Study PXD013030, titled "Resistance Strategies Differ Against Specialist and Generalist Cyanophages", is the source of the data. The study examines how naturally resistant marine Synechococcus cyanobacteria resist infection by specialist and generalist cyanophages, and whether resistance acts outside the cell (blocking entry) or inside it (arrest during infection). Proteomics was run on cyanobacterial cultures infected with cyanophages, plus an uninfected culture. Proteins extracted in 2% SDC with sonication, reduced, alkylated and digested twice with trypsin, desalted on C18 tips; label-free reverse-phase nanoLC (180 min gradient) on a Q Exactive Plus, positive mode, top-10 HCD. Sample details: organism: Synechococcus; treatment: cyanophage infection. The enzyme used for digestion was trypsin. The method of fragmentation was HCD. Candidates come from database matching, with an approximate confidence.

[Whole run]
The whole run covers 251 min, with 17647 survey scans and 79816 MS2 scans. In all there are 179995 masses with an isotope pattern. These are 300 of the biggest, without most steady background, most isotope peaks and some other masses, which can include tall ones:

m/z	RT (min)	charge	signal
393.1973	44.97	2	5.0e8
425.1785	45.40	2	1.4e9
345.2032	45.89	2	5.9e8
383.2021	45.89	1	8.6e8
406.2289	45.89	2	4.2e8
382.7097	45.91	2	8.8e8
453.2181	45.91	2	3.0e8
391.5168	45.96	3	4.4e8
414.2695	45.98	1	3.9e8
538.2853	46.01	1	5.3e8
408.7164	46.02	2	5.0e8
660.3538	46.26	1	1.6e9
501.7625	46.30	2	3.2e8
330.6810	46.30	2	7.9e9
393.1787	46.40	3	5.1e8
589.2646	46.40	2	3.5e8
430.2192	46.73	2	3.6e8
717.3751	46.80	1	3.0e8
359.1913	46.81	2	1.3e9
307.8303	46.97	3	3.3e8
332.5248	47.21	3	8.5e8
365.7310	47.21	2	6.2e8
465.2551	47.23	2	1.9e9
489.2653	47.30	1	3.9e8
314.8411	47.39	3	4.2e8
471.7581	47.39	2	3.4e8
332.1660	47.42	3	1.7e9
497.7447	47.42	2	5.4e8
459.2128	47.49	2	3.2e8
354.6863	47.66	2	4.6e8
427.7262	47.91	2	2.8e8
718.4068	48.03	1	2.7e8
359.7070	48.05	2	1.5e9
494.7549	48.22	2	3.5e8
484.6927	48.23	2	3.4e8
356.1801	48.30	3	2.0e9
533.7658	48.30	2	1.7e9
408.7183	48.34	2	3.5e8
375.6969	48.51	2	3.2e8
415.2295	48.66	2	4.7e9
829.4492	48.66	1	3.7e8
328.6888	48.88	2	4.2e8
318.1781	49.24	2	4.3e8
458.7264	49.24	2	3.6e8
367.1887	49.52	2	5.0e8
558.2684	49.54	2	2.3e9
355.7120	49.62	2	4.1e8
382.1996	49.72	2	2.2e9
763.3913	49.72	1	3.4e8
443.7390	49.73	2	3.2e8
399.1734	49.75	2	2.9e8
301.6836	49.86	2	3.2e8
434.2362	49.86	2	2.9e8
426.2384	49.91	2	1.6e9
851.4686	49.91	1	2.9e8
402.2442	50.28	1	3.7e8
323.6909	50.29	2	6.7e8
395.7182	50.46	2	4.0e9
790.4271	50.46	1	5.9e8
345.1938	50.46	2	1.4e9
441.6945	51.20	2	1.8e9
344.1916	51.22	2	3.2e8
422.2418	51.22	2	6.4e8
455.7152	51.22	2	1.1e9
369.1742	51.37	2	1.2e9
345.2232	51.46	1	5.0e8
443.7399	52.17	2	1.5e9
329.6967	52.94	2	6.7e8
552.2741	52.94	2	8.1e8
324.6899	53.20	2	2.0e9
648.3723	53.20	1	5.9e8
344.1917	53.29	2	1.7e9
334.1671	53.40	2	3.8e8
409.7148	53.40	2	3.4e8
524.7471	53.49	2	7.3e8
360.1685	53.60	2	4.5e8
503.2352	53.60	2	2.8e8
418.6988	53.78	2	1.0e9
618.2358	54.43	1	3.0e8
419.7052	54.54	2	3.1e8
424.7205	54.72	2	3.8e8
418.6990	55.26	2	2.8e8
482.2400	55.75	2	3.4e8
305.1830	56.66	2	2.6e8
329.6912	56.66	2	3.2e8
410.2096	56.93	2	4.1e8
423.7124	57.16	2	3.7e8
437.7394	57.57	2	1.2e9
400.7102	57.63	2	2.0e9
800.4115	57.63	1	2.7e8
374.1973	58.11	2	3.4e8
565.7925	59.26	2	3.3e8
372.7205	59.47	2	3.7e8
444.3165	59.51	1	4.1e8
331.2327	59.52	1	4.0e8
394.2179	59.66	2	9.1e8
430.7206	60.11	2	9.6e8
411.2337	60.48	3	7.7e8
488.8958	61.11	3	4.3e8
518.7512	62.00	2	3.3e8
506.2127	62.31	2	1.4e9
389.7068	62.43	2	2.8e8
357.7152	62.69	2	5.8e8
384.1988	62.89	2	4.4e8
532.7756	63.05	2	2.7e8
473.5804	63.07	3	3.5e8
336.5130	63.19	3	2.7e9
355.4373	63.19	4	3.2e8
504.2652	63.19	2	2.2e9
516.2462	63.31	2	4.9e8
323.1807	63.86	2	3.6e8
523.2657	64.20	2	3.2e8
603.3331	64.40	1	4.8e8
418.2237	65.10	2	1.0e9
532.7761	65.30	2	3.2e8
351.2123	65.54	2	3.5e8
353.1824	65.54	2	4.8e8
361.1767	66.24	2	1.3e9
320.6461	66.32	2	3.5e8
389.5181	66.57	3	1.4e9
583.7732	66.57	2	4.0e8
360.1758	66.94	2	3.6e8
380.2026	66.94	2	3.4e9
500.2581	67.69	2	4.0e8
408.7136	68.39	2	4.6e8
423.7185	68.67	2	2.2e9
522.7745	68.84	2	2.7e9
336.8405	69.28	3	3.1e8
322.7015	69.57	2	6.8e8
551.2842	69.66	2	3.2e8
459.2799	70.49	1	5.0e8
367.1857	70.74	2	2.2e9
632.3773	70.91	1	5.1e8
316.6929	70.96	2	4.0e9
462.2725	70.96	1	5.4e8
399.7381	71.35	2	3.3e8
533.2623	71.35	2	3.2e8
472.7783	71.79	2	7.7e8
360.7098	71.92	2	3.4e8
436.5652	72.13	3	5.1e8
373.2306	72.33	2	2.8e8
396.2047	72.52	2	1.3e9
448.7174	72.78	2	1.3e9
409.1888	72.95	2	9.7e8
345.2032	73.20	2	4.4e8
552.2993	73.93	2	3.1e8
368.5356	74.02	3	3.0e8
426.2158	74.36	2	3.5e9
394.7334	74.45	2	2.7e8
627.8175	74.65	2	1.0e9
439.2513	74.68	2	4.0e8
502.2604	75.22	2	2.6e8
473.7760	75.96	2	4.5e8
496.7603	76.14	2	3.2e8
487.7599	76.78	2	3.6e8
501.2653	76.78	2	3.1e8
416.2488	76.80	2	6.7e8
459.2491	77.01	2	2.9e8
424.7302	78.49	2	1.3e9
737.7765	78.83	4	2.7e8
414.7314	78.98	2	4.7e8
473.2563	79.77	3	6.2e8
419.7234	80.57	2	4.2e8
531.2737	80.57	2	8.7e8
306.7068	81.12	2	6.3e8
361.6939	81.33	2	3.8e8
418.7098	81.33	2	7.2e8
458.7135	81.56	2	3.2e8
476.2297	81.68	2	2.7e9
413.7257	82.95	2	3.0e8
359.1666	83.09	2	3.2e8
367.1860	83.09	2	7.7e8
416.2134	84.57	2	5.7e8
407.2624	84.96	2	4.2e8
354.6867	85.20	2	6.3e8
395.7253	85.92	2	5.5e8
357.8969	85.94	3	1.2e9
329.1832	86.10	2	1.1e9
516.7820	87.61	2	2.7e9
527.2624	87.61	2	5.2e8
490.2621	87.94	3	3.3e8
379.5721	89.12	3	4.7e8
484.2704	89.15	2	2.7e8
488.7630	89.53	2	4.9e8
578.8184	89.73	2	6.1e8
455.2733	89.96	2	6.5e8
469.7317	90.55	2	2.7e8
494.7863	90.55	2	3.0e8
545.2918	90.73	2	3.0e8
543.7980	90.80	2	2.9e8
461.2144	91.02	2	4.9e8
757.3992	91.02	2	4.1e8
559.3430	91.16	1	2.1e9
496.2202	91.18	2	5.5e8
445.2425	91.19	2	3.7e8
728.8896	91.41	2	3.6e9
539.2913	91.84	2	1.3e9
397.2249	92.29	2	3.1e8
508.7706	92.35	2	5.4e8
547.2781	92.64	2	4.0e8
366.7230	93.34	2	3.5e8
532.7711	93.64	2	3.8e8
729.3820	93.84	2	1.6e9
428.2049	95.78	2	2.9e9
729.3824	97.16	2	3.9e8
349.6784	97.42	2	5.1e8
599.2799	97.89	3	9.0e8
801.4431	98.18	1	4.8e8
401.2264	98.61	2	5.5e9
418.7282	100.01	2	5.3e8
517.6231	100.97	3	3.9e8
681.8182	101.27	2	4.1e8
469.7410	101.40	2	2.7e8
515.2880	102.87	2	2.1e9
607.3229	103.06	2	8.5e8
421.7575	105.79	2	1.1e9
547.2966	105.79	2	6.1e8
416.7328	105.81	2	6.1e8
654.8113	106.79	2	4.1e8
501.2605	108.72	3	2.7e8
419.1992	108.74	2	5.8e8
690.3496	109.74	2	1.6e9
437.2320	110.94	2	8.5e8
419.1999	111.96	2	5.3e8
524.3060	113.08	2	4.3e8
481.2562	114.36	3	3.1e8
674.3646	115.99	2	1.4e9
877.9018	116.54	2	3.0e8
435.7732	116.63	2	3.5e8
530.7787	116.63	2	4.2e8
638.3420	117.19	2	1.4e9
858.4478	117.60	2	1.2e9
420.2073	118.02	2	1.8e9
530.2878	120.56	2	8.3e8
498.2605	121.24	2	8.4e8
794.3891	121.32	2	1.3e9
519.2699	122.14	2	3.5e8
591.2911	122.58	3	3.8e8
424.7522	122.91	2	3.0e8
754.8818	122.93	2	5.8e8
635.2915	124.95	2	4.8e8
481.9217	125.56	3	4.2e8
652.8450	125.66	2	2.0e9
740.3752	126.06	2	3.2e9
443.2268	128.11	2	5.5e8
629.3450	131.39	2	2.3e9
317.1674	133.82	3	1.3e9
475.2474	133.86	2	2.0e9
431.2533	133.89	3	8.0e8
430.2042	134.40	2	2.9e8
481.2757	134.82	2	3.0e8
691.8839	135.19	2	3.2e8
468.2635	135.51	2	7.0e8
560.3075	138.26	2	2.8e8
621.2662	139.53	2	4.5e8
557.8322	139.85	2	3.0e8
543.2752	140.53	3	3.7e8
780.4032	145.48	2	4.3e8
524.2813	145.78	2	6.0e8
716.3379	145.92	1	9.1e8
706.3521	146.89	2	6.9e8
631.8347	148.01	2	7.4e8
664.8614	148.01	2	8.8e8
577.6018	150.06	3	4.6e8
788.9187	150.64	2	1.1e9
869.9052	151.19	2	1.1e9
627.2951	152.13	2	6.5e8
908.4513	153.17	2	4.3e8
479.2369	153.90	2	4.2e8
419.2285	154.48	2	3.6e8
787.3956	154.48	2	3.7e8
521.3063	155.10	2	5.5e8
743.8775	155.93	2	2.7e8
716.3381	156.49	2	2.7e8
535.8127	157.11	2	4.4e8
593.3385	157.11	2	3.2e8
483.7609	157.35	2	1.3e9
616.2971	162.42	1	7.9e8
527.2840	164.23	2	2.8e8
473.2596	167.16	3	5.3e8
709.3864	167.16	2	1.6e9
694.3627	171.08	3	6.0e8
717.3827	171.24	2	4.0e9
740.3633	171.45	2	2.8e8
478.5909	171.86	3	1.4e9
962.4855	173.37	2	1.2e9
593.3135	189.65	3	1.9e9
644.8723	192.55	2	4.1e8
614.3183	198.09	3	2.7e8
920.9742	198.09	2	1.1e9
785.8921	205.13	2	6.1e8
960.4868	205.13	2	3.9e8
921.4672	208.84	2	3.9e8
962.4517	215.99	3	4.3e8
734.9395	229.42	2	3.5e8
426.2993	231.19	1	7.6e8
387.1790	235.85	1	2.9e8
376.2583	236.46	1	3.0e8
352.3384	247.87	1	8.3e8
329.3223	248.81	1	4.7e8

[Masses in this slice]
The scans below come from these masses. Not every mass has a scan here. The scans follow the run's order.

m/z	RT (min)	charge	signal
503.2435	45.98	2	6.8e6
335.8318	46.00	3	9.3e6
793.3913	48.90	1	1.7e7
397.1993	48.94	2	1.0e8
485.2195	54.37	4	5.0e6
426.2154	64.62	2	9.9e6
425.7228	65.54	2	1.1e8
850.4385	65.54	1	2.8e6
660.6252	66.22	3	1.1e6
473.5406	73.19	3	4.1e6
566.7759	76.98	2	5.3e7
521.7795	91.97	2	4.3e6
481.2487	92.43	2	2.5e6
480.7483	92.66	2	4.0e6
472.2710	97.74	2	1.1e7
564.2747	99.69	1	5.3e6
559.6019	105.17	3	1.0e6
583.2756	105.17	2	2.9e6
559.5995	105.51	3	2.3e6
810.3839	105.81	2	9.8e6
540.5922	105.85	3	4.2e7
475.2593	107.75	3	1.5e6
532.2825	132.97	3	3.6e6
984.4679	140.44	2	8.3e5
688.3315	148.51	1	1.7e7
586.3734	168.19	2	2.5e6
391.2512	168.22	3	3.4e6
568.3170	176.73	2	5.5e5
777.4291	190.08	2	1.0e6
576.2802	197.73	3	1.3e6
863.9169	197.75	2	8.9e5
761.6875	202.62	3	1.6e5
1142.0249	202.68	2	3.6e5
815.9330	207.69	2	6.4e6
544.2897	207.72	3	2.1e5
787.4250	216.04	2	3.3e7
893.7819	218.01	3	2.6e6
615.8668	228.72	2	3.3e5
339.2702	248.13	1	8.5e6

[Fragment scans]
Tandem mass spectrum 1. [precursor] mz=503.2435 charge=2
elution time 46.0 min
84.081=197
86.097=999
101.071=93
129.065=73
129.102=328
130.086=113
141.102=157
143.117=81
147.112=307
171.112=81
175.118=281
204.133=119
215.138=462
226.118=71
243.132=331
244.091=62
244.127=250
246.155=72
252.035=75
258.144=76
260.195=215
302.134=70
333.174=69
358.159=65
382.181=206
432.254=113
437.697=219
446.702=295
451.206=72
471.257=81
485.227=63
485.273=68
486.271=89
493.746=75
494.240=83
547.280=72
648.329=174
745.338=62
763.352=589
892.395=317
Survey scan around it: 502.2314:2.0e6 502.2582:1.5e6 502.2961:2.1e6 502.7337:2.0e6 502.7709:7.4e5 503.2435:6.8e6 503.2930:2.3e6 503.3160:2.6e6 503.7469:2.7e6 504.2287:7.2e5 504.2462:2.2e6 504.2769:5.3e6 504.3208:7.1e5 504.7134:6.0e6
Fragment annotation: imm(L/I) at 86.097 | y(6) at 763.352 | a(2) at 215.138 | b(2) at 243.132 | y(7) at 892.395 | y(7)++ at 446.702 | y(1) at 175.118 | int DK at 244.127 | y(7)-H2O++ at 437.697 | y(6)++ at 382.181 | imm(K-NH3) at 84.081 | y(5) at 648.329 | y(3) at 432.254 | precursor-H2O++ at 494.240 | int KE at 258.144 | y(4) at 547.280 | b(3) at 358.159 | y(6)-H2O at 745.338
Assignment: IEDTDKER
Estimated probability: 99%

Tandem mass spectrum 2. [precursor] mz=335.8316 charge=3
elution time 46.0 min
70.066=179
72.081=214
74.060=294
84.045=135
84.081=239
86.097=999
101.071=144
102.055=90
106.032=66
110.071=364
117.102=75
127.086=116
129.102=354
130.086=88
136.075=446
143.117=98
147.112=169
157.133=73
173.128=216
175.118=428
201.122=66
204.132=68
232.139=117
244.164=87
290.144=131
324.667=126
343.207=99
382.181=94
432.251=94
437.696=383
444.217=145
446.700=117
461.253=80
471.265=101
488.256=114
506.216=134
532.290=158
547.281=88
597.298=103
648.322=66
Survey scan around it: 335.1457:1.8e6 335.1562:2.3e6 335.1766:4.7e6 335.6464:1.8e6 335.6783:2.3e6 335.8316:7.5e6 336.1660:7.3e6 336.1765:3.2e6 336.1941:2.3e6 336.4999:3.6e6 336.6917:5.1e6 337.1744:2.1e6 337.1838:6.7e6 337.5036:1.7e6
Same neutral mass as scan 1, at another charge and at about the same time. Shared peaks include scan 1's y(1), y(3), y(4), y(5), y(6)++ and y(7)++.
Fragment annotation: imm(L/I) at 86.097 | y(1) at 175.118 | y(7)-H2O++ at 437.696 | imm(T) at 74.060 | imm(K-NH3) at 84.081 | imm(E-H2O) at 84.045 | y(5)++ at 324.667 | y(7)++ at 446.700 | y(3) at 432.251 | y(6)++ at 382.181 | imm(E) at 102.055 | y(4) at 547.281 | y(5) at 648.322
Assignment: IEDTDKER
Estimated probability: 99%

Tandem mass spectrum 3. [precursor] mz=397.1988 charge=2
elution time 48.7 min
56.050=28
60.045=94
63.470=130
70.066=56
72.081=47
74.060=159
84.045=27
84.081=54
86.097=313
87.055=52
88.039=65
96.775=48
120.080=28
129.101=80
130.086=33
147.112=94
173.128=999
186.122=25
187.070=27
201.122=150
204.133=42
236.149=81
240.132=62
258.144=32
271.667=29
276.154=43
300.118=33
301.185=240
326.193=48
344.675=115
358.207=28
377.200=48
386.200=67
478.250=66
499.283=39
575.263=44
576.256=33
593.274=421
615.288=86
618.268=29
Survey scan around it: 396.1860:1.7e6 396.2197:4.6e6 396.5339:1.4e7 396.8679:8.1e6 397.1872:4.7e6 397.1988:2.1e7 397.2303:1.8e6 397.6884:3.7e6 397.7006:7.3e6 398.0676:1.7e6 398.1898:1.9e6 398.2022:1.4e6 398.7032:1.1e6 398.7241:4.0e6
Fragment annotation: a(2) at 173.128 | y(5) at 593.274 | imm(L/I) at 86.097 | imm(T) at 74.060 | b(2) at 201.122 | y(6)-H2O++ at 344.675 | y(1) at 147.112 | a(1) at 60.045 | y(1)-H2O at 129.101 | y(4) at 478.250 | imm(D) at 88.039 | imm(K-NH3) at 84.081 | y(3) at 377.200 | y(5)-H2O at 575.263 | y(2) at 276.154 | y(1)-NH3 at 130.086 | y(2)-H2O at 258.144 | imm(E-H2O) at 84.045
Assignment: SLDTTEK
Estimated probability: 99%

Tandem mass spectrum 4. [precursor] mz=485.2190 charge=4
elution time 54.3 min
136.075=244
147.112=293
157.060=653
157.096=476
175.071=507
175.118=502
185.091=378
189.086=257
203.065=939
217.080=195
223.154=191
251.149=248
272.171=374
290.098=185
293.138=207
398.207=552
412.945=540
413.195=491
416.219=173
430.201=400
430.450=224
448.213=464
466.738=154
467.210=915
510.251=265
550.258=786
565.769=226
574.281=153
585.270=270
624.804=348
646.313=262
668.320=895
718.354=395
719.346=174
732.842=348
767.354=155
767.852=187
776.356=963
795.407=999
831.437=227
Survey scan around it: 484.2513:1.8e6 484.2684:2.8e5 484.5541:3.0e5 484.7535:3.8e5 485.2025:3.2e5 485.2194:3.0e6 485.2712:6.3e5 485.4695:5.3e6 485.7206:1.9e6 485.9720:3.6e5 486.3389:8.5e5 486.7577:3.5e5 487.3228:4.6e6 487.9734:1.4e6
Fragment annotation: y(7) at 795.407 | y(14)++ at 776.356 | b(2) at 203.065 | y(12)++ at 668.320 | y(15)+++ at 550.258 | y(7)++ at 398.207 | y(15)++++ at 412.945 | a(2) at 175.071 | y(1) at 175.118 | y(15)++++ 13C at 413.195 | int SP-CO at 157.096 | y(4) at 448.213 | y(4)-H2O at 430.201 | int SP at 185.091 | y(11)++ at 624.804 | y(13)++ at 732.842 | y(5) at 585.270 | y(9)++ at 510.251 | int ST at 189.086 | int LH at 251.149 | y(10)-NH3++ at 565.769 | y(5)++ at 293.138 | int SE at 217.080 | int LH-CO at 223.154 | y(14)-H2O++ 13C at 767.852 | b(3) at 290.098 | y(14)-H2O++ at 767.354 | y(8)++ at 466.738 | y(10)++ at 574.281
Assignment: SDSPSESTQSHPLHGTDR
Estimated probability: 99%

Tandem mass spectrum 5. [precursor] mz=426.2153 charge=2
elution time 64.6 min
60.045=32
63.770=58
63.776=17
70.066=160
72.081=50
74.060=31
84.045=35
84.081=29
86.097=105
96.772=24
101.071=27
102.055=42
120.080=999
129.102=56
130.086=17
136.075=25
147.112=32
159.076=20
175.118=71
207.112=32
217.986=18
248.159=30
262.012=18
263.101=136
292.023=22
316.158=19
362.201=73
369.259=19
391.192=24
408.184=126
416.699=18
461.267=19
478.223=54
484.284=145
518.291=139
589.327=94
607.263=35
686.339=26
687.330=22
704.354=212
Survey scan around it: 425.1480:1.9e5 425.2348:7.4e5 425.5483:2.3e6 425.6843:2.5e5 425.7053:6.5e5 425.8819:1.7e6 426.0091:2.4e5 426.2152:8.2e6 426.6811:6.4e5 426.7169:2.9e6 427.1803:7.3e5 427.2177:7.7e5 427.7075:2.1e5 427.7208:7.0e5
Fragment annotation: imm(F) at 120.080 | y(7) at 704.354 | y(5) at 518.291 | b(2) at 263.101 | y(6) at 589.327 | y(3) at 362.201 | y(1)-H2O at 129.102 | imm(V) at 72.081 | y(1) at 147.112 | imm(T) at 74.060 | y(2) at 248.159 | imm(K-NH3) at 84.081 | y(7)-H2O at 686.339 | y(7)-NH3 at 687.330 | y(4) at 461.267 | y(1)-NH3 at 130.086
Assignment: FN[Deamidated]AGVNTK
Estimated probability: 99%

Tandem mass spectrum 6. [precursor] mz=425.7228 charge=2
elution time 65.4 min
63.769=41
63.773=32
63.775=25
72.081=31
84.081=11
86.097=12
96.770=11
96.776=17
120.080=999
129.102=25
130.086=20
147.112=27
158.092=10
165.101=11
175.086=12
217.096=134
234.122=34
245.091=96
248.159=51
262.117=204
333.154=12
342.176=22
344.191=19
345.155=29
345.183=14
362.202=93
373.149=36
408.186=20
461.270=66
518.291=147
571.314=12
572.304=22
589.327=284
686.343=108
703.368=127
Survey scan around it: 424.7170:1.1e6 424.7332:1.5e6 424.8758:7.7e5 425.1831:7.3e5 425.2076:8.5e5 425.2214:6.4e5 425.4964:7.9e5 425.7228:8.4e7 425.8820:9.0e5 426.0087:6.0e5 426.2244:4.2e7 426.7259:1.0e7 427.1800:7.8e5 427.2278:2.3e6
Compared with scan 5, this peptide measures about 0.99 Da lighter. Recurring here: that scan's y(1), y(2), y(3), y(4), y(5) and y(6). Shifted by that mass: scan 5's b(2) to 262.117, y(7) to 703.368.
Fragment annotation: imm(F) at 120.080 | y(6) at 589.327 | b(2) at 262.117 | y(5) at 518.291 | y(7) at 703.368 | y(7)-NH3 at 686.343 | b(2)-NH3 at 245.091 | y(3) at 362.202 | y(4) at 461.270 | y(2) at 248.159 | b(4)-NH3 at 373.149 | a(2) at 234.122 | imm(V) at 72.081 | y(1) at 147.112 | y(1)-H2O at 129.102 | y(6)-NH3 at 572.304 | int NAGV at 342.176 | y(1)-NH3 at 130.086 | y(3)-H2O at 344.191 | y(6)-H2O at 571.314 | b(3) at 333.154 | imm(K-NH3) at 84.081
Assignment: FNAGVNTK
Estimated probability: 99%

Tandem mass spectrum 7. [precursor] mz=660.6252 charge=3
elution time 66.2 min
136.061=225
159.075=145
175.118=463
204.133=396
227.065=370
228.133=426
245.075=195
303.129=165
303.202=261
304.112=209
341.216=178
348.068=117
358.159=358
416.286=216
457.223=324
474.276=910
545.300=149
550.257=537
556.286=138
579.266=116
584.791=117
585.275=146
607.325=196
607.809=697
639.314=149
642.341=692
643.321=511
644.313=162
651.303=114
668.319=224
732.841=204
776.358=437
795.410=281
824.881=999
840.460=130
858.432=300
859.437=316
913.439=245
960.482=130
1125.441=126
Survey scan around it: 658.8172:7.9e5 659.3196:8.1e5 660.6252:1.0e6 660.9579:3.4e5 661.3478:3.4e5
Compared with scan 4, this peptide measures about 42.01 Da heavier. The peaks in common include scan 4's y(1), y(5), y(7), y(12)++, y(13)++, y(14)++ and y(15)+++. Shifted by that mass: that scan's b(2) to 245.075.
Fragment annotation: y(15)++ at 824.881 | y(15)+++ at 550.257 | y(1) at 175.118 | y(14)++ at 776.358 | b(2)-H2O at 227.065 | y(7) at 795.410 | y(12)++ at 668.319 | a(3) at 304.112 | y(13)++ at 732.841 | b(2) at 245.075 | y(5) at 585.275 | y(16)+++ at 579.266
Assignment: [Acetyl]-SDSPSESTQSHPLHGTDR
Estimated probability: 90%

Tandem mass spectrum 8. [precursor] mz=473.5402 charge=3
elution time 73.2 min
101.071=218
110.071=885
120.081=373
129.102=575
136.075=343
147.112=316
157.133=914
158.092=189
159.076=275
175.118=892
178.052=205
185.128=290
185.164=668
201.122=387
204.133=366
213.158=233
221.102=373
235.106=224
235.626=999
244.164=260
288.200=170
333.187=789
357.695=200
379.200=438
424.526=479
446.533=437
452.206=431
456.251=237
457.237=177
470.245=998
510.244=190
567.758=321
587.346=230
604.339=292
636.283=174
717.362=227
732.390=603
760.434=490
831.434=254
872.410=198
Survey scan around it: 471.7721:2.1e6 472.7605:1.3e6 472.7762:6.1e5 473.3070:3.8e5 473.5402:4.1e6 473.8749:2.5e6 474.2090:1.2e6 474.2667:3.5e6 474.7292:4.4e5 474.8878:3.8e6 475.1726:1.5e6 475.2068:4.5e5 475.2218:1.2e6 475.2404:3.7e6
Fragment annotation: y(4)++ at 235.626 | y(4) at 470.245 | y(1) at 175.118 | imm(H) at 110.071 | y(3) at 333.187 | y(11)+++ at 424.526 | y(7)++ at 379.200 | precursor-CH4SO+++ at 452.206 | imm(F) at 120.081 | b(2)-CH4SO at 221.102 | y(10)++ at 567.758 | y(8) at 872.410 | y(9)++ at 510.244 | y(1)-NH3 at 158.092 | y(11)++ at 636.283
Assignment: M[Oxidation]HDFDSSIHASR
Estimated probability: 99%

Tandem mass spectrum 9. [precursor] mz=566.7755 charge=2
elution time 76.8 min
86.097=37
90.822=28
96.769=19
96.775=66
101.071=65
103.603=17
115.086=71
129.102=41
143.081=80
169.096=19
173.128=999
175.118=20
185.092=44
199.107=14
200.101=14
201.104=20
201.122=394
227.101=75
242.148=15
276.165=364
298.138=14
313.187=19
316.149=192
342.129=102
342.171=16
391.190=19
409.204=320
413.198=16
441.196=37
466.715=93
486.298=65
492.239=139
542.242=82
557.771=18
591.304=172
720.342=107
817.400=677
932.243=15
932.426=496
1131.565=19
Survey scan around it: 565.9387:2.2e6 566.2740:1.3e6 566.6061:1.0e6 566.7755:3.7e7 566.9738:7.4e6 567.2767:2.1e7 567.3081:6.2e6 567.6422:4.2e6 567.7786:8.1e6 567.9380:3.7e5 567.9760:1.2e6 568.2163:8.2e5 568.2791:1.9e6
Fragment annotation: a(2) at 173.128 | y(7) at 817.400 | y(8) at 932.426 | b(2) at 201.122 | y(2) at 276.165 | y(7)++ at 409.204 | b(3) at 316.149 | y(5) at 591.304 | y(4) at 492.239 | y(6) at 720.342 | int DPE at 342.129 | y(8)++ at 466.715 | b(5) at 542.242 | int PE at 227.101 | int VDPE at 441.196 | y(1) at 175.118 | y(3) at 391.190 | precursor-H2O++ at 557.771 | b(4) at 413.198 | b(3)-H2O at 298.138 | int PE-CO at 199.107
Assignment: TVDPEVTDTR
Estimated probability: 99%

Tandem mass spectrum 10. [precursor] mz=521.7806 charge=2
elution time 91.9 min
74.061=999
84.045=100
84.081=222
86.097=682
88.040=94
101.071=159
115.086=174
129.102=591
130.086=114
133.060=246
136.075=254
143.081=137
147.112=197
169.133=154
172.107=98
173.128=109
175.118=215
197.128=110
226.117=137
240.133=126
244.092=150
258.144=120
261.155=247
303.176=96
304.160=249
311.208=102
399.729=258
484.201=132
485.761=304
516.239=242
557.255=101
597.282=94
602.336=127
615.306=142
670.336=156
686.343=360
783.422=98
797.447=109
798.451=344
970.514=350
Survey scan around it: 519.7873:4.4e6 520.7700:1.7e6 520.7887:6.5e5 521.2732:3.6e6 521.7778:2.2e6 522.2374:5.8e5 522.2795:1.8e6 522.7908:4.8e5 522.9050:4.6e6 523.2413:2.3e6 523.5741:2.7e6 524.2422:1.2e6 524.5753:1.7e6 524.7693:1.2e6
Fragment annotation: imm(T) at 74.061 | a(2) at 129.102 | y(6) at 686.343 | y(2) at 304.160 | y(4) at 516.239 | y(1) at 175.118 | y(5) at 615.306 | b(3)-H2O at 240.133 | b(3) at 258.144 | imm(E-H2O) at 84.045 | imm(D) at 88.040
Assignment: VGTVAVPDER
Estimated probability: 99%

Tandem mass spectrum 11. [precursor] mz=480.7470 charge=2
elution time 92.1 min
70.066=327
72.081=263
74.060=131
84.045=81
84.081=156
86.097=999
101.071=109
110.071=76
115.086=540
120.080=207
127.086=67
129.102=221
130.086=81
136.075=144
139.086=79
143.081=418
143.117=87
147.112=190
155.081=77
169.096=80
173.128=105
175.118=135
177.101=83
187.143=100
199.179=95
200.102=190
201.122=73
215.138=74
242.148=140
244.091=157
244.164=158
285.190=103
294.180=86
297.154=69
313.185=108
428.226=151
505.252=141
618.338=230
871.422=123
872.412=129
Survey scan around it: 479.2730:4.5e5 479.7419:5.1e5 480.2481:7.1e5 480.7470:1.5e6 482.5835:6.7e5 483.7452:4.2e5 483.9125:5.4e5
Fragment annotation: imm(L/I) at 86.097 | imm(V) at 72.081 | y(5) at 618.338 | b(3) at 244.091 | y(4) at 505.252 | y(1) at 175.118
Assignment: GDAVIAVC[Carbamidomethyl]R
Estimated probability: 65%

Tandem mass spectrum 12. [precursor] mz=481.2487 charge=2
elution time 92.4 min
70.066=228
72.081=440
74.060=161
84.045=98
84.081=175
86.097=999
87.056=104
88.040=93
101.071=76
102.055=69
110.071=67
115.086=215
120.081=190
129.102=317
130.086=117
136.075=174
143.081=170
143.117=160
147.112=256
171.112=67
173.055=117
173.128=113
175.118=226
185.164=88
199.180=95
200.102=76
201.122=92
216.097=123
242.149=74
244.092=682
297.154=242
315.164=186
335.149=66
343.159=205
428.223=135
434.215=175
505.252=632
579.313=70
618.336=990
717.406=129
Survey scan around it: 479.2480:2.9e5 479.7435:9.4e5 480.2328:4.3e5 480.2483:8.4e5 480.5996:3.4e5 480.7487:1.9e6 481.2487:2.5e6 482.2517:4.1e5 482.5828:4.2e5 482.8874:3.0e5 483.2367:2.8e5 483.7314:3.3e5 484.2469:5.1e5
Fragment annotation: imm(L/I) at 86.097 | y(5) at 618.336 | b(3) at 244.092 | y(4) at 505.252 | imm(V) at 72.081 | y(1) at 175.118 | b(4) at 343.159 | a(4) at 315.164 | y(3) at 434.215 | int AV-CO at 143.117 | y(6) at 717.406 | a(3) at 216.097 | b(2) at 173.055 | imm(D) at 88.040 | int AV at 171.112 | y(2) at 335.149
Assignment: GDAVIAVC[Carbamidomethyl]R selected as M+1
Estimated probability: 99%

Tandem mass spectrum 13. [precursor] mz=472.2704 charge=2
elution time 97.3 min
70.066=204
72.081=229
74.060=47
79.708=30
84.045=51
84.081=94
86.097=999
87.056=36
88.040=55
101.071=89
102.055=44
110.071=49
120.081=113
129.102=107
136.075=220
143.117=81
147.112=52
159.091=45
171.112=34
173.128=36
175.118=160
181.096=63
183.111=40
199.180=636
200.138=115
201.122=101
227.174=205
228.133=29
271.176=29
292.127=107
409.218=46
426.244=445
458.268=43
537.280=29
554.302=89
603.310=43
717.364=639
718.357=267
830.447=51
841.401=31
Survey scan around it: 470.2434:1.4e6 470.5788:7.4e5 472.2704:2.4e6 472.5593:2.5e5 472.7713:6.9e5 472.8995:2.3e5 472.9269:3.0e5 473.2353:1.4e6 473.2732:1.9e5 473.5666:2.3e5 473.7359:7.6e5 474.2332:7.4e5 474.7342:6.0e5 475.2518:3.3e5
Fragment annotation: imm(L/I) at 86.097 | y(6) at 717.364 | a(2) at 199.180 | y(4) at 426.244 | imm(Y) at 136.075 | b(2) at 227.174 | imm(P) at 70.066 | y(1) at 175.118 | int YQ at 292.127 | y(5) at 554.302 | imm(Q) at 101.071 | imm(Q-NH3) at 84.045 | y(7) at 830.447 | y(4)-NH3 at 409.218 | y(5)-NH3 at 537.280
Assignment: LIYQPGPR
Estimated probability: 99%

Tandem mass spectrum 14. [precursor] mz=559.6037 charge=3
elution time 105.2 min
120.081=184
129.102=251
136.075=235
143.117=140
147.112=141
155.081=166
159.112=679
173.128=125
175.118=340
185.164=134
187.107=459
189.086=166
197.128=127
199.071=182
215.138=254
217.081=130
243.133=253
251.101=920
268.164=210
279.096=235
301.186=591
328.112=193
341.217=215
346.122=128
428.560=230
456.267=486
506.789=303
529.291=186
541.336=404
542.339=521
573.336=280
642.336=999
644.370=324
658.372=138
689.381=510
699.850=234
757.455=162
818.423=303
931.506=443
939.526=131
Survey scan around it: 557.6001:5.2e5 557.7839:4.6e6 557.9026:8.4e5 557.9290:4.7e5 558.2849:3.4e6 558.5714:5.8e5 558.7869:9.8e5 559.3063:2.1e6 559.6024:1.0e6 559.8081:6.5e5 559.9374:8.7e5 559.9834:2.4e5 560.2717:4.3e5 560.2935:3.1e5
Fragment annotation: y(11)++ at 642.336 | a(2) at 251.101 | y(1) at 175.118 | b(2) at 279.096 | imm(Y) at 136.075 | y(12)++ at 699.850 | y(11)+++ at 428.560 | y(9)++ at 529.291
Assignment: DYDPEANK[Carbamidomethyl]DNVLAR
Estimated probability: 30%
Other candidates: DYDPEANKD[Carbamidomethyl]NVLAR 5%
Localization is not certain.

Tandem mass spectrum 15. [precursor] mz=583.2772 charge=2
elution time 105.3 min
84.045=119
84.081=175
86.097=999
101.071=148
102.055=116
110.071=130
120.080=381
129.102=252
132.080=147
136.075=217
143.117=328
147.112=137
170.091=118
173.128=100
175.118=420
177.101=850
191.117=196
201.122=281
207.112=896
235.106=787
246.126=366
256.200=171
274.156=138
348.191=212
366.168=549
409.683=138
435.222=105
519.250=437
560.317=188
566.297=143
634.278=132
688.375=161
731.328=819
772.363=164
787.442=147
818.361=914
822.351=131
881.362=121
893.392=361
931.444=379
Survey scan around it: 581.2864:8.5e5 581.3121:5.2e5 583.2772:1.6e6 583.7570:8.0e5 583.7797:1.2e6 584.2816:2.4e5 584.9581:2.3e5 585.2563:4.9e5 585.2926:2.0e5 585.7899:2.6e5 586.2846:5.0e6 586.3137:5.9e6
Fragment annotation: imm(L/I) at 86.097 | y(8) at 818.361 | a(2) at 207.112 | y(7) at 731.328 | b(2) at 235.106 | y(7)++ at 366.168 | y(5) at 519.250 | y(1) at 175.118 | imm(F) at 120.080 | y(9) at 931.444 | int IS at 201.122 | b(3) at 348.191 | y(8)++ at 409.683 | y(6) at 634.278 | b(4) at 435.222 | int IS-CO at 173.128
Assignment: SFISPDAGTDR
Estimated probability: 99%

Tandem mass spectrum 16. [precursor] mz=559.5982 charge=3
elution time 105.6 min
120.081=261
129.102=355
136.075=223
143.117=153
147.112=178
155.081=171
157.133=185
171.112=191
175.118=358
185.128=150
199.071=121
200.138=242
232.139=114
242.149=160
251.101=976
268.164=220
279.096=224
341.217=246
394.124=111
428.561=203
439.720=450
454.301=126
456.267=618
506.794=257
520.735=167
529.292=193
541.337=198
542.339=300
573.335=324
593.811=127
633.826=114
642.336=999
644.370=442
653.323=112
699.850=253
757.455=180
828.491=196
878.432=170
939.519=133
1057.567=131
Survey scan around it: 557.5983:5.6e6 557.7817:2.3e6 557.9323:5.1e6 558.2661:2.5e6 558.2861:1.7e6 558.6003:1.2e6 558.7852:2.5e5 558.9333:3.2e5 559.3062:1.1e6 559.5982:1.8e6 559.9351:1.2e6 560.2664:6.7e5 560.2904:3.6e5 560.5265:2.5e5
Fragment annotation: y(11)++ at 642.336 | a(2) at 251.101 | y(1) at 175.118 | y(12)++ at 699.850 | b(2) at 279.096 | imm(Y) at 136.075 | y(11)+++ at 428.561 | y(9)++ at 529.292 | y(9) at 1057.567 | y(10)++ at 593.811 | y(11)-NH3++ at 633.826 | b(3) at 394.124
Assignment: DYDPEANK[Carbamidomethyl]DNVLAR
Estimated probability: 30%
Other candidates: DYDPEANKD[Carbamidomethyl]NVLAR 5%
Localization is not certain.

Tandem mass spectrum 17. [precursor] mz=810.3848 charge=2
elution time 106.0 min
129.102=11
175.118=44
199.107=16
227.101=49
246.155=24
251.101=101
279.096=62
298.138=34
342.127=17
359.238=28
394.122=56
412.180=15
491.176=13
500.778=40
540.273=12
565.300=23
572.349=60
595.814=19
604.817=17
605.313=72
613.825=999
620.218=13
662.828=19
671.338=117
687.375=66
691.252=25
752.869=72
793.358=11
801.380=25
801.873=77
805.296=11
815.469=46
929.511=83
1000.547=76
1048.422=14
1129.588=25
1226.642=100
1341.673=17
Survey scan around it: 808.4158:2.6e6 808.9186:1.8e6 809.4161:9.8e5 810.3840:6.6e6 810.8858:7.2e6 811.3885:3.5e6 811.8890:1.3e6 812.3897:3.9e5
Fragment annotation: y(11)++ at 613.825 | y(12)++ at 671.338 | a(2) at 251.101 | y(11) at 1226.642 | y(8) at 929.511 | precursor-NH3++ at 801.873 | y(9) at 1000.547 | y(13)++ at 752.869 | y(11)-NH3++ at 605.313 | y(6) at 687.375 | b(2) at 279.096 | y(5) at 572.349 | b(3) at 394.122 | int PE at 227.101 | y(7) at 815.469 | y(1) at 175.118 | y(9)++ at 500.778 | int PEA at 298.138 | y(3) at 359.238 | precursor-H2O++ at 801.380 | y(10) at 1129.588 | b(6) at 691.252 | y(2) at 246.155 | y(10)++ at 565.300 | y(12)-NH3++ at 662.828 | y(12) at 1341.673 | y(11)-H2O++ at 604.817 | int DPE at 342.127 | int PE-CO at 199.107 | int PEAN at 412.180 | b(9) at 1048.422 | b(5) at 620.218 | b(4) at 491.176 | int PEANK at 540.273 | b(7) at 805.296
Assignment: DYDPEANKDNVLAR
Estimated probability: 99%

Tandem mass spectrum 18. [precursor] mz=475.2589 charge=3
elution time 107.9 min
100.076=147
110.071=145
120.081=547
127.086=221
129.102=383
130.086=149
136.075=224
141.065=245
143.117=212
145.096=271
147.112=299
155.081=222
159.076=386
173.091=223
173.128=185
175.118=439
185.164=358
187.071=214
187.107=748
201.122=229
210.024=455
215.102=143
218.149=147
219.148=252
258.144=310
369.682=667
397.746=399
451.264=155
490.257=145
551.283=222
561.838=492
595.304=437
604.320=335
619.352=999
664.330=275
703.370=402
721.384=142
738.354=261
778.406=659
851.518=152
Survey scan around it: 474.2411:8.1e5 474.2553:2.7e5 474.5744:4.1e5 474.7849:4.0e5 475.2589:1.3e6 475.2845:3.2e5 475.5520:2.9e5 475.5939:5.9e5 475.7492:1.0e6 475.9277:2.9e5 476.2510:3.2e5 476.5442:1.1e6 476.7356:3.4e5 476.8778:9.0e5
Fragment annotation: y(11)++ at 619.352 | y(10)++ at 561.838 | y(1) at 175.118 | a(2) at 159.076 | b(2) at 187.071
Assignment: GEDGSIRPVPQLR
Estimated probability: 90%

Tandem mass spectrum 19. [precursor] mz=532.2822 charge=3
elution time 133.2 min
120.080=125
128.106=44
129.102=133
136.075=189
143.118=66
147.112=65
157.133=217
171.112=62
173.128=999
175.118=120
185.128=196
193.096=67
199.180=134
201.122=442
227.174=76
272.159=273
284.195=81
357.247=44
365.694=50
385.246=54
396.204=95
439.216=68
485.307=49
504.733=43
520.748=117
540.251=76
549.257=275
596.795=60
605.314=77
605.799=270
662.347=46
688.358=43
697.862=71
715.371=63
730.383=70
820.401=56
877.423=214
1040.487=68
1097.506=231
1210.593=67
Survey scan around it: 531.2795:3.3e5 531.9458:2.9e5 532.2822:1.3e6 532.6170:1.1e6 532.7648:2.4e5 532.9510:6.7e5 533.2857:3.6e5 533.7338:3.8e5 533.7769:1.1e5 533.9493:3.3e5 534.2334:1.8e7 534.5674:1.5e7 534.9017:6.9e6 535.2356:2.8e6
Fragment annotation: a(2) at 173.128 | b(2) at 201.122 | y(11)++ at 549.257 | b(3) at 272.159 | y(12)++ at 605.799 | y(11) at 1097.506 | y(9) at 877.423 | y(2)-H2O at 185.128 | imm(Y) at 136.075 | int II-CO at 199.180 | y(10)++ at 520.748 | int VAI at 284.195 | y(6) at 605.314 | y(11)-H2O++ at 540.251 | int II at 227.174 | y(14)++ at 697.862 | y(9)++ at 439.216 | y(10) at 1040.487 | y(12) at 1210.593 | int VA-CO at 143.118 | int VA at 171.112 | y(12)-H2O++ at 596.795 | y(8) at 820.401 | b(4) at 385.246 | y(13)++ at 662.347 | a(4) at 357.247
Assignment: TVAIIGYGSQGHAHAL
Estimated probability: 99%

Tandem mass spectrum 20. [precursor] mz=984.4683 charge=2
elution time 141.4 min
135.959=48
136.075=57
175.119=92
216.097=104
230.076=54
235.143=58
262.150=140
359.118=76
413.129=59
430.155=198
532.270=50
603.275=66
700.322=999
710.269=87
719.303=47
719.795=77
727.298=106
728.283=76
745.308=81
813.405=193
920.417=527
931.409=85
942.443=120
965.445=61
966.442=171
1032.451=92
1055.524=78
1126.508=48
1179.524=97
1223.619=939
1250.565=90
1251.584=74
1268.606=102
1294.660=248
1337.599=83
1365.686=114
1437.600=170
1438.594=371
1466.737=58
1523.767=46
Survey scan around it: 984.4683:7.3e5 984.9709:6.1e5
Fragment annotation: y(6) at 700.322 | y(11) at 1223.619 | y(12) at 1294.660 | y(7) at 813.405 | y(2) at 262.150 | y(8) at 942.443 | b(8)-H2O at 727.298 | b(2) at 216.097 | b(13) at 1268.606 | y(1) at 175.119 | b(8) at 745.308 | y(9) at 1055.524 | b(8)-NH3 at 728.283 | b(13)-NH3 at 1251.584 | y(5) at 603.275 | y(14) at 1466.737 | int NN[Deamidated] at 230.076 | y(15) at 1523.767
Assignment: SQNN[Deamidated]GTAAPALELPPEDSR
Estimated probability: 80%
Other candidates: SQN[Deamidated]NGTAAPALELPPEDSR 20%
Localization is not certain.

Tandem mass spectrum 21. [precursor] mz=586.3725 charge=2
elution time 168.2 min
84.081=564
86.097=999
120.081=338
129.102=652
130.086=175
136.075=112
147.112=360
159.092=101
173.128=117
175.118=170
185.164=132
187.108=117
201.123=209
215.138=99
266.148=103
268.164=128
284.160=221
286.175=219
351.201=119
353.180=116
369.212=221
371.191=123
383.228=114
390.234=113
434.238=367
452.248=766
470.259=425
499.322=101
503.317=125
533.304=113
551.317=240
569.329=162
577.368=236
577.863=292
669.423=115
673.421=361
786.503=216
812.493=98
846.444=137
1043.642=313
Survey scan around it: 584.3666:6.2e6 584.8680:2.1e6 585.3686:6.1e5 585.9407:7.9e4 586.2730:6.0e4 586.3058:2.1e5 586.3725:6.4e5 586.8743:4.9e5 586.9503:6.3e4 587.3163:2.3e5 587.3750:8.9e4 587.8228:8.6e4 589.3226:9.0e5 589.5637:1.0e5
Fragment annotation: imm(L/I) at 86.097 | y(1)-H2O at 129.102 | imm(K-NH3) at 84.081 | y(7) at 673.421 | y(1) at 147.112 | y(11) at 1043.642 | precursor-NH3++ at 577.863 | precursor-H2O++ at 577.368 | b(4)-NH3 at 369.212 | y(8) at 786.503 | y(1)-NH3 at 130.086 | y(5) at 503.317 | b(7) at 669.423 | y(4) at 390.234 | b(5) at 499.322
Assignment: KGSLLGIIGSVK
Estimated probability: 99%

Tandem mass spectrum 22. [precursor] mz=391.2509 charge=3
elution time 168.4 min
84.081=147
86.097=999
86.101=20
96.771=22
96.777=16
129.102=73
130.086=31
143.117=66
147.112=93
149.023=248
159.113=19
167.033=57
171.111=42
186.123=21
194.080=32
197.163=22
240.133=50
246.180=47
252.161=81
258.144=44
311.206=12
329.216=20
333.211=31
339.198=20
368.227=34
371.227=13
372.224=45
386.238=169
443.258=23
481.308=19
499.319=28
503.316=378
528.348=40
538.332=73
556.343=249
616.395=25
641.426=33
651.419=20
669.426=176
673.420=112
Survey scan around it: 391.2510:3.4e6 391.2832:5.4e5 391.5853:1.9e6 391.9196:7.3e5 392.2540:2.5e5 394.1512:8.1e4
The same neutral mass as scan 21, in a different charge state and at about the same time. The peaks in common include that scan's b(5), b(7), y(1), y(5) and y(7).
Fragment annotation: imm(L/I) at 86.097 | y(5) at 503.316 | b(6) at 556.343 | b(7) at 669.426 | b(4) at 386.238 | imm(K-NH3) at 84.081 | y(7) at 673.420 | y(1) at 147.112 | y(5)++ at 252.161 | b(6)-H2O at 538.332 | y(1)-H2O at 129.102 | int LG-CO at 143.117 | int GSL-H2O at 240.133 | y(2) at 246.180 | y(4)-H2O at 372.224 | int GSL at 258.144 | int LG at 171.111 | a(6) at 528.348 | b(4)-H2O at 368.227 | y(1)-NH3 at 130.086 | y(3) at 333.211 | b(5) at 499.319 | y(6) at 616.395 | b(2) at 186.123 | b(7)-H2O at 651.419 | b(5)-H2O at 481.308 | int GSLL at 371.227
Assignment: KGSLLGIIGSVK
Estimated probability: 99%

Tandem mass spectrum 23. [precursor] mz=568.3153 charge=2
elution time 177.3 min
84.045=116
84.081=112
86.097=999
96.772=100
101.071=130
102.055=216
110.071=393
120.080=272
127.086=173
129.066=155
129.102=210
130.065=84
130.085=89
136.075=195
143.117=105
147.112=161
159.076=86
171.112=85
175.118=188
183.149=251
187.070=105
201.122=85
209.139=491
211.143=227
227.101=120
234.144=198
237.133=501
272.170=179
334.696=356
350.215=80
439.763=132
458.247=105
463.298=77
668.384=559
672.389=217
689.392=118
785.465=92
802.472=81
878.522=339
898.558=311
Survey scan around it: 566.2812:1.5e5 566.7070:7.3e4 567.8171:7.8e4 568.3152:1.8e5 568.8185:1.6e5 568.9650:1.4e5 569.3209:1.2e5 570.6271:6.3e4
Fragment annotation: imm(L/I) at 86.097 | y(5) at 668.384 | y(5)++ at 334.696 | y(7) at 878.522 | imm(E) at 102.055 | y(1) at 175.118 | y(2) at 272.170 | b(2) at 129.066 | y(7)++ at 439.763 | a(2) at 101.071 | imm(E-H2O) at 84.045 | y(3) at 458.247
Assignment: AGEPLPLWPR
Estimated probability: 99%

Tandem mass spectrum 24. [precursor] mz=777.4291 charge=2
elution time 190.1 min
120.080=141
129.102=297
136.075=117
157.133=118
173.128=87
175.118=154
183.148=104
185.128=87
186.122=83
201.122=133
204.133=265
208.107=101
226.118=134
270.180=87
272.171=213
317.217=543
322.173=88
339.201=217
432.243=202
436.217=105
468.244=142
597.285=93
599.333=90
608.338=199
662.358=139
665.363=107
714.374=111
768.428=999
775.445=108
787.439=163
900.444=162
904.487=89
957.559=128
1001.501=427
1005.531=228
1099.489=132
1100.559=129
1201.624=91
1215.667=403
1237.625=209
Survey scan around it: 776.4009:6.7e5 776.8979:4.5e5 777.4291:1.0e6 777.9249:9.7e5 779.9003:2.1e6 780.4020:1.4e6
Fragment annotation: precursor-H2O++ at 768.428 | y(11) at 1215.667 | y(9) at 1005.531 | b(3) at 339.201 | y(2) at 272.171 | y(11)++ at 608.338 | y(1) at 175.118 | y(6) at 662.358 | b(2) at 226.118 | imm(Y) at 136.075 | y(7) at 775.445 | b(2)-H2O at 208.107 | y(11)-H2O++ at 599.333 | y(8) at 904.487 | b(3)-NH3 at 322.173
Assignment: QPIPLTELGYAVPR
Estimated probability: 90%

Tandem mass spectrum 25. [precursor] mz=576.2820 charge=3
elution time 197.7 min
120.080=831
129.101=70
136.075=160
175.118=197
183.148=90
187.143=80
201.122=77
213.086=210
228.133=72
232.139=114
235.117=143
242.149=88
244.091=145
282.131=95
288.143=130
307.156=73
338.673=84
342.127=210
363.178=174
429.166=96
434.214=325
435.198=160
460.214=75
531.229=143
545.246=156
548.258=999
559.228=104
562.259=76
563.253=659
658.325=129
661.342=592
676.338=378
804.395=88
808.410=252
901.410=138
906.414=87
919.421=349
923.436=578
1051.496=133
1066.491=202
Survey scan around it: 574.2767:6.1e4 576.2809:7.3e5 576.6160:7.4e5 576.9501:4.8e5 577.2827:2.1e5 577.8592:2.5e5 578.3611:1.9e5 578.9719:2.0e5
Fragment annotation: y(5) at 548.258 | imm(F) at 120.080 | b(5) at 563.253 | y(6) at 661.342 | y(8) at 923.436 | b(6) at 676.338 | b(8) at 919.421 | y(4) at 434.214 | y(7) at 808.410 | b(9) at 1066.491 | y(1) at 175.118 | y(3) at 363.178 | b(4) at 435.198 | b(5)-H2O at 545.246 | int QD at 244.091 | y(5)-NH3 at 531.229 | b(2) at 235.117 | b(8)-H2O at 901.410 | y(9) at 1051.496 | b(3)-H2O at 288.143 | b(6)-H2O at 658.325 | y(2) at 232.139 | b(5)++ at 282.131 | int QL at 242.149 | b(7) at 804.395 | y(8)-NH3 at 906.414 | b(6)++ at 338.673 | b(8)++ at 460.214 | int LN at 228.133
Assignment: HPAEQLQDFLNAMGR
Estimated probability: 99%

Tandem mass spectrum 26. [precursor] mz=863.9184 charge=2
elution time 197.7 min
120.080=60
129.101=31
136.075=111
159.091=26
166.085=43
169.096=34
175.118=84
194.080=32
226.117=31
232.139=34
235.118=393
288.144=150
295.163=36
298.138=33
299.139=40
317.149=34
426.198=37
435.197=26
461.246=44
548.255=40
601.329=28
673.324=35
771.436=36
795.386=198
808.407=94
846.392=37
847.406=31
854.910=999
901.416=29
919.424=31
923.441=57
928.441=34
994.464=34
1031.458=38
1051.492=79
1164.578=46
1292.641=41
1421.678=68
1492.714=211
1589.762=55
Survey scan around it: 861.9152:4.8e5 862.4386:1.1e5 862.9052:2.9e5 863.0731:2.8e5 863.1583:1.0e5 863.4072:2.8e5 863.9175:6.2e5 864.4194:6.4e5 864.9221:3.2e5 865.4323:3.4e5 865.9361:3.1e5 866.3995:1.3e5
Same neutral mass as scan 25, at another charge and at about the same time. Recurring here: scan 25's b(4), b(8), y(1), y(2), y(5), y(7), y(8) and y(9).
Fragment annotation: precursor-H2O++ at 854.910 | b(2) at 235.118 | y(13) at 1492.714 | y(14)++ at 795.386 | b(3)-H2O at 288.144 | y(7) at 808.407 | y(1) at 175.118 | y(9) at 1051.492 | y(12) at 1421.678 | imm(F) at 120.080 | y(8) at 923.441 | y(14) at 1589.762 | y(10) at 1164.578 | y(11) at 1292.641 | y(5) at 548.255 | int PAEQ at 426.198 | int PA at 169.096 | y(2) at 232.139 | int PAE at 298.138 | b(8) at 919.424 | b(8)-H2O at 901.416 | b(4) at 435.197
Assignment: HPAEQLQDFLNAMGR
Estimated probability: 99%

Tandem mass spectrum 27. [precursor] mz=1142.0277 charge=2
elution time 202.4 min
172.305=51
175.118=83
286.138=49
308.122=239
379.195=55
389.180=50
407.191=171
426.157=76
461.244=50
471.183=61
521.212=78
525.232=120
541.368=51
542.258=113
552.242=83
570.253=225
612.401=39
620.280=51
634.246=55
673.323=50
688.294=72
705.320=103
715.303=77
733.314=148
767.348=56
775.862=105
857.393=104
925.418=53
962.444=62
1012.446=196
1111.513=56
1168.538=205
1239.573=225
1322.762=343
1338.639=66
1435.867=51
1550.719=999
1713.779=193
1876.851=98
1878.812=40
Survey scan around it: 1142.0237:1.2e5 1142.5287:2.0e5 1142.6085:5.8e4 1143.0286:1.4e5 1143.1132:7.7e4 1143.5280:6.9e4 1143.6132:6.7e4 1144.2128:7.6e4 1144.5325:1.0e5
Fragment annotation: y(15) at 1550.719 | b(3) at 308.122 | y(12) at 1239.573 | b(5) at 570.253 | y(11) at 1168.538 | y(9) at 1012.446 | y(16) at 1713.779 | b(4) at 407.191 | b(6) at 733.314 | a(5) at 542.258 | y(15)++ at 775.862 | y(16)++ at 857.393 | a(6) at 705.320 | y(17) at 1876.851 | y(1) at 175.118 | b(5)-H2O at 552.242 | y(4) at 521.212 | b(6)-H2O at 715.303 | y(13) at 1338.639 | y(6) at 767.348 | y(10) at 1111.513 | a(4) at 379.195 | y(8) at 925.418 | y(5) at 620.280 | b(4)-H2O at 389.180 | int DVA at 286.138
Assignment: SGYVYYPDVAGVSSAFVC[Carbamidomethyl]ADR
Estimated probability: 99%

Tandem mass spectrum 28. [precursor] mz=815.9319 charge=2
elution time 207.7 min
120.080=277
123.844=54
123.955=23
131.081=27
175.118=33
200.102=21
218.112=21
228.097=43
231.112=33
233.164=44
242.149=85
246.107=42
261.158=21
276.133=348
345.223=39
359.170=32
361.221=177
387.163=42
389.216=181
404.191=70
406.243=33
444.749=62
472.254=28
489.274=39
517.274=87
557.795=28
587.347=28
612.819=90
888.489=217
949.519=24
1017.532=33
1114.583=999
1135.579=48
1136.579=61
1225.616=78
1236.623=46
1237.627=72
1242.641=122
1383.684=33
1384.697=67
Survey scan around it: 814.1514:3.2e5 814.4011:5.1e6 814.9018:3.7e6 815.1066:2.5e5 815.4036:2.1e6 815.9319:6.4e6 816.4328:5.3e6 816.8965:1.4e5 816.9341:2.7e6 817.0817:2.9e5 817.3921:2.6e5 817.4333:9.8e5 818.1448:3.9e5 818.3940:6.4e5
Fragment annotation: y(10) at 1114.583 | b(3) at 276.133 | imm(F) at 120.080 | y(8) at 888.489 | b(4) at 389.216 | a(4) at 361.221 | y(11) at 1242.641 | y(11)-H2O++ at 612.819 | b(5) at 517.274 | int IQ at 242.149 | y(11)-NH3 at 1225.616 | y(8)++ at 444.749 | int FI-CO at 233.164 | y(3) at 345.223 | y(9) at 1017.532 | y(1) at 175.118 | y(10)++ at 557.795 | y(5) at 587.347 | int FI at 261.158
Assignment: AGFIQPEPGFLEGLR
Estimated probability: 99%

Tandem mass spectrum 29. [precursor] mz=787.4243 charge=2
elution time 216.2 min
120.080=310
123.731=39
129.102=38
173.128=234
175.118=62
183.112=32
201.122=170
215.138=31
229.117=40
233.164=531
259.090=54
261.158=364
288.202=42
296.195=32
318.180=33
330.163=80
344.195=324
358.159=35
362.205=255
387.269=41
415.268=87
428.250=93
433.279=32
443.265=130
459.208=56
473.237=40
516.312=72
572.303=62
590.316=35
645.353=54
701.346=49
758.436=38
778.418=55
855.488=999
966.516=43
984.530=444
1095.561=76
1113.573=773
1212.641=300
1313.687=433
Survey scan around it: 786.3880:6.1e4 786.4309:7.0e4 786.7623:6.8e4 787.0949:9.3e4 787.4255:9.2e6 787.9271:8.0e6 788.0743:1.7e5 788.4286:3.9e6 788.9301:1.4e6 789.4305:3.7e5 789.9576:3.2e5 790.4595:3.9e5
Fragment annotation: y(7) at 855.488 | y(9) at 1113.573 | a(2) at 233.164 | y(8) at 984.530 | y(11) at 1313.687 | b(2) at 261.158 | b(3)-H2O at 344.195 | imm(F) at 120.080 | y(10) at 1212.641 | b(3) at 362.205 | int TV-CO at 173.128 | int TV at 201.122 | b(4)-H2O at 443.265 | y(7)++ at 428.250 | int TVE at 330.163 | y(9)-H2O at 1095.561 | y(4) at 516.312 | y(1) at 175.118 | b(5)-H2O at 572.303 | int TVEE at 459.208 | precursor-H2O++ at 778.418 | y(5) at 645.353 | int EE at 259.090 | b(6)-H2O at 701.346 | y(8)-H2O at 966.516 | y(2) at 288.202 | y(3) at 387.269 | int VE at 229.117 | y(6) at 758.436 | int VEE at 358.159 | b(5) at 590.316 | int TV-H2O at 183.112 | int LT at 215.138
Assignment: FLTVEEPLEEVLR
Estimated probability: 99%

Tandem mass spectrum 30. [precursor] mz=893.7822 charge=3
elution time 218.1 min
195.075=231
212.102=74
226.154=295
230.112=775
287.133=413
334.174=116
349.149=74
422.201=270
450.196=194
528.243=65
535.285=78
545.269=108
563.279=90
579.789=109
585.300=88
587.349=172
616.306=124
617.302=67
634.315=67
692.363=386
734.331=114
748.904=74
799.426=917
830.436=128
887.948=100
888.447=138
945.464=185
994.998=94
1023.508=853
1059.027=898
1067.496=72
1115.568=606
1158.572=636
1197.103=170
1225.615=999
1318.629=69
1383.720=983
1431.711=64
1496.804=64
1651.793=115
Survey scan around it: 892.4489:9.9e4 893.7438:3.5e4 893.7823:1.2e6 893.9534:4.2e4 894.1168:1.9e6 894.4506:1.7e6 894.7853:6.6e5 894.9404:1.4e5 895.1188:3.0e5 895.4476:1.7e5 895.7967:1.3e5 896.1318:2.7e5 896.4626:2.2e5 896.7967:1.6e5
Fragment annotation: y(22)++ at 1225.615 | y(12) at 1383.720 | y(7) at 799.426 | y(19)++ at 1059.027 | y(18)++ at 1023.508 | b(2) at 230.112 | y(10) at 1158.572 | y(20)++ at 1115.568 | b(3) at 287.133 | y(12)++ at 692.363 | int PK at 226.154 | a(4) at 422.201 | b(4) at 450.196 | y(16)++ at 945.464 | y(5) at 587.349 | y(21)++ at 1197.103 | y(15)++ 13C at 888.447 | y(14)++ at 830.436 | b(6)-H2O at 616.306 | int GYL at 334.174 | y(10)++ at 579.789 | b(5)-H2O at 545.269 | y(15)++ at 887.948 | y(17)++ at 994.998 | b(5) at 563.279 | int PKPFD at 585.300 | a(5) at 535.285 | b(2)-H2O at 212.102 | int QGY at 349.149 | y(13)++ at 748.904 | b(6) at 634.315 | y(13) at 1496.804
Assignment: TQGYLAGVDDYIPKPFDPDELVAR
Estimated probability: 99%

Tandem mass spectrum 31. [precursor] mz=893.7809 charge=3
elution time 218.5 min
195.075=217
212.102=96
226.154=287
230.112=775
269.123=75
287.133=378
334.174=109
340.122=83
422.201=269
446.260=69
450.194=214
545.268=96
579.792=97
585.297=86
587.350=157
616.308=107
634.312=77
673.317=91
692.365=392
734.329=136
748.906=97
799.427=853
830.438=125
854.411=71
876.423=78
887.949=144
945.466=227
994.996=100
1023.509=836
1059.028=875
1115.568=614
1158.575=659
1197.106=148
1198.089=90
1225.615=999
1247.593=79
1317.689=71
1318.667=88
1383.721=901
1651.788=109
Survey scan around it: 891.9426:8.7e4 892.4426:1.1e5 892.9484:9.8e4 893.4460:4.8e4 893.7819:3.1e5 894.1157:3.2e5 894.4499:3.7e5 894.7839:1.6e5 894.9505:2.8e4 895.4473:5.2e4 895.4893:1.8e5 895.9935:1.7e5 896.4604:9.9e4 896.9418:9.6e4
Same precursor as scan 30 and at about the same time. Recurring here: scan 30's y(15)++, y(16)++, y(17)++, y(18)++, y(19)++, y(20)++, y(21)++ and y(22)++.
Fragment annotation: y(22)++ at 1225.615 | y(12) at 1383.721 | y(19)++ at 1059.028 | y(7) at 799.427 | y(18)++ at 1023.509 | b(2) at 230.112 | y(10) at 1158.575 | y(20)++ at 1115.568 | y(12)++ at 692.365 | b(3) at 287.133 | int PK at 226.154 | a(4) at 422.201 | y(16)++ at 945.466 | b(4) at 450.194 | y(5) at 587.350 | y(21)++ at 1197.106 | y(15)++ at 887.949 | y(14)++ at 830.438 | int GYL at 334.174 | b(6)-H2O at 616.308 | y(17)++ at 994.996 | y(10)++ at 579.792 | y(13)++ at 748.906 | b(2)-H2O at 212.102 | b(5)-H2O at 545.268 | int PKPFD at 585.297 | b(6) at 634.312 | b(3)-H2O at 269.123
Assignment: TQGYLAGVDDYIPKPFDPDELVAR
Estimated probability: 99%

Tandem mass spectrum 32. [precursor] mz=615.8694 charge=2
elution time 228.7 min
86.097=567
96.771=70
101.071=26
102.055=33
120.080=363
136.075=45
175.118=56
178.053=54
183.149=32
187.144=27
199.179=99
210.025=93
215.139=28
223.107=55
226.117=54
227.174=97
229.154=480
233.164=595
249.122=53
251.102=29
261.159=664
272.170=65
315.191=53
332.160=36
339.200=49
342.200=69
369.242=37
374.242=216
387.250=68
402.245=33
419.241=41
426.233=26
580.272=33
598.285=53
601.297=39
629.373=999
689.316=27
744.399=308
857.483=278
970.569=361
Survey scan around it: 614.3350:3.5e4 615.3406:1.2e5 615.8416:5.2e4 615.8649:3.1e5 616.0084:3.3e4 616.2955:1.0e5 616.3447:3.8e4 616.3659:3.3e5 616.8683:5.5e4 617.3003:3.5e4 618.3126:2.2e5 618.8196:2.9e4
Fragment annotation: y(5) at 629.373 | b(2) at 261.159 | a(2) at 233.164 | imm(L/I) at 86.097 | imm(F) at 120.080 | y(8) at 970.569 | y(6) at 744.399 | y(7) at 857.483 | b(3) at 374.242 | int LL-CO at 199.179 | int LL at 227.174 | int LLD at 342.200 | y(2) at 272.170 | y(1) at 175.118 | y(5)++ at 315.191 | y(3) at 419.241
Assignment: FLLLDPIFPR
Estimated probability: 90%

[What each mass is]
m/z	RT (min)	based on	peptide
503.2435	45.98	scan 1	IEDTDKER
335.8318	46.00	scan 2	IEDTDKER
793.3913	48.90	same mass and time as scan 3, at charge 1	SLDTTEK
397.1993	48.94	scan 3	SLDTTEK
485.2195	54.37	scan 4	SDSPSESTQSHPLHGTDR
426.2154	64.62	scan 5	FN[Deamidated]AGVNTK
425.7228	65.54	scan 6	FNAGVNTK
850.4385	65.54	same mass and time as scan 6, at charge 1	FNAGVNTK
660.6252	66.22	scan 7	[Acetyl]-SDSPSESTQSHPLHGTDR
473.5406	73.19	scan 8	M[Oxidation]HDFDSSIHASR
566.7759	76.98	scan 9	TVDPEVTDTR
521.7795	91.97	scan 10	VGTVAVPDER
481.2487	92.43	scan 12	GDAVIAVC[Carbamidomethyl]R selected as M+1
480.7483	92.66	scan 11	GDAVIAVC[Carbamidomethyl]R (uncertain)
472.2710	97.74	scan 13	LIYQPGPR
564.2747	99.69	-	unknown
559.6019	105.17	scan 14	DYDPEANK[Carbamidomethyl]DNVLAR (only a guess)
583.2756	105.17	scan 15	SFISPDAGTDR
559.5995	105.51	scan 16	DYDPEANK[Carbamidomethyl]DNVLAR (only a guess)
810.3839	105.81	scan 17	DYDPEANKDNVLAR
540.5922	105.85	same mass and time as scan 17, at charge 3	DYDPEANKDNVLAR
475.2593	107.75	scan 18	GEDGSIRPVPQLR
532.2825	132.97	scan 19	TVAIIGYGSQGHAHAL
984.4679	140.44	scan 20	SQNN[Deamidated]GTAAPALELPPEDSR (site uncertain)
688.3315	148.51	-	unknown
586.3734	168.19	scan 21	KGSLLGIIGSVK
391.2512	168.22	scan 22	KGSLLGIIGSVK
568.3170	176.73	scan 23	AGEPLPLWPR
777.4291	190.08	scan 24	QPIPLTELGYAVPR
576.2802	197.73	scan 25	HPAEQLQDFLNAMGR
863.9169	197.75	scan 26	HPAEQLQDFLNAMGR
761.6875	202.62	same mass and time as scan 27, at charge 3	SGYVYYPDVAGVSSAFVC[Carbamidomethyl]ADR
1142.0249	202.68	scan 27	SGYVYYPDVAGVSSAFVC[Carbamidomethyl]ADR
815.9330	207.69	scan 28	AGFIQPEPGFLEGLR
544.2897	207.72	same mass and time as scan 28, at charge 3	AGFIQPEPGFLEGLR
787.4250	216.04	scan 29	FLTVEEPLEEVLR
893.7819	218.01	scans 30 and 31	TQGYLAGVDDYIPKPFDPDELVAR
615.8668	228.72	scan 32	FLLLDPIFPR
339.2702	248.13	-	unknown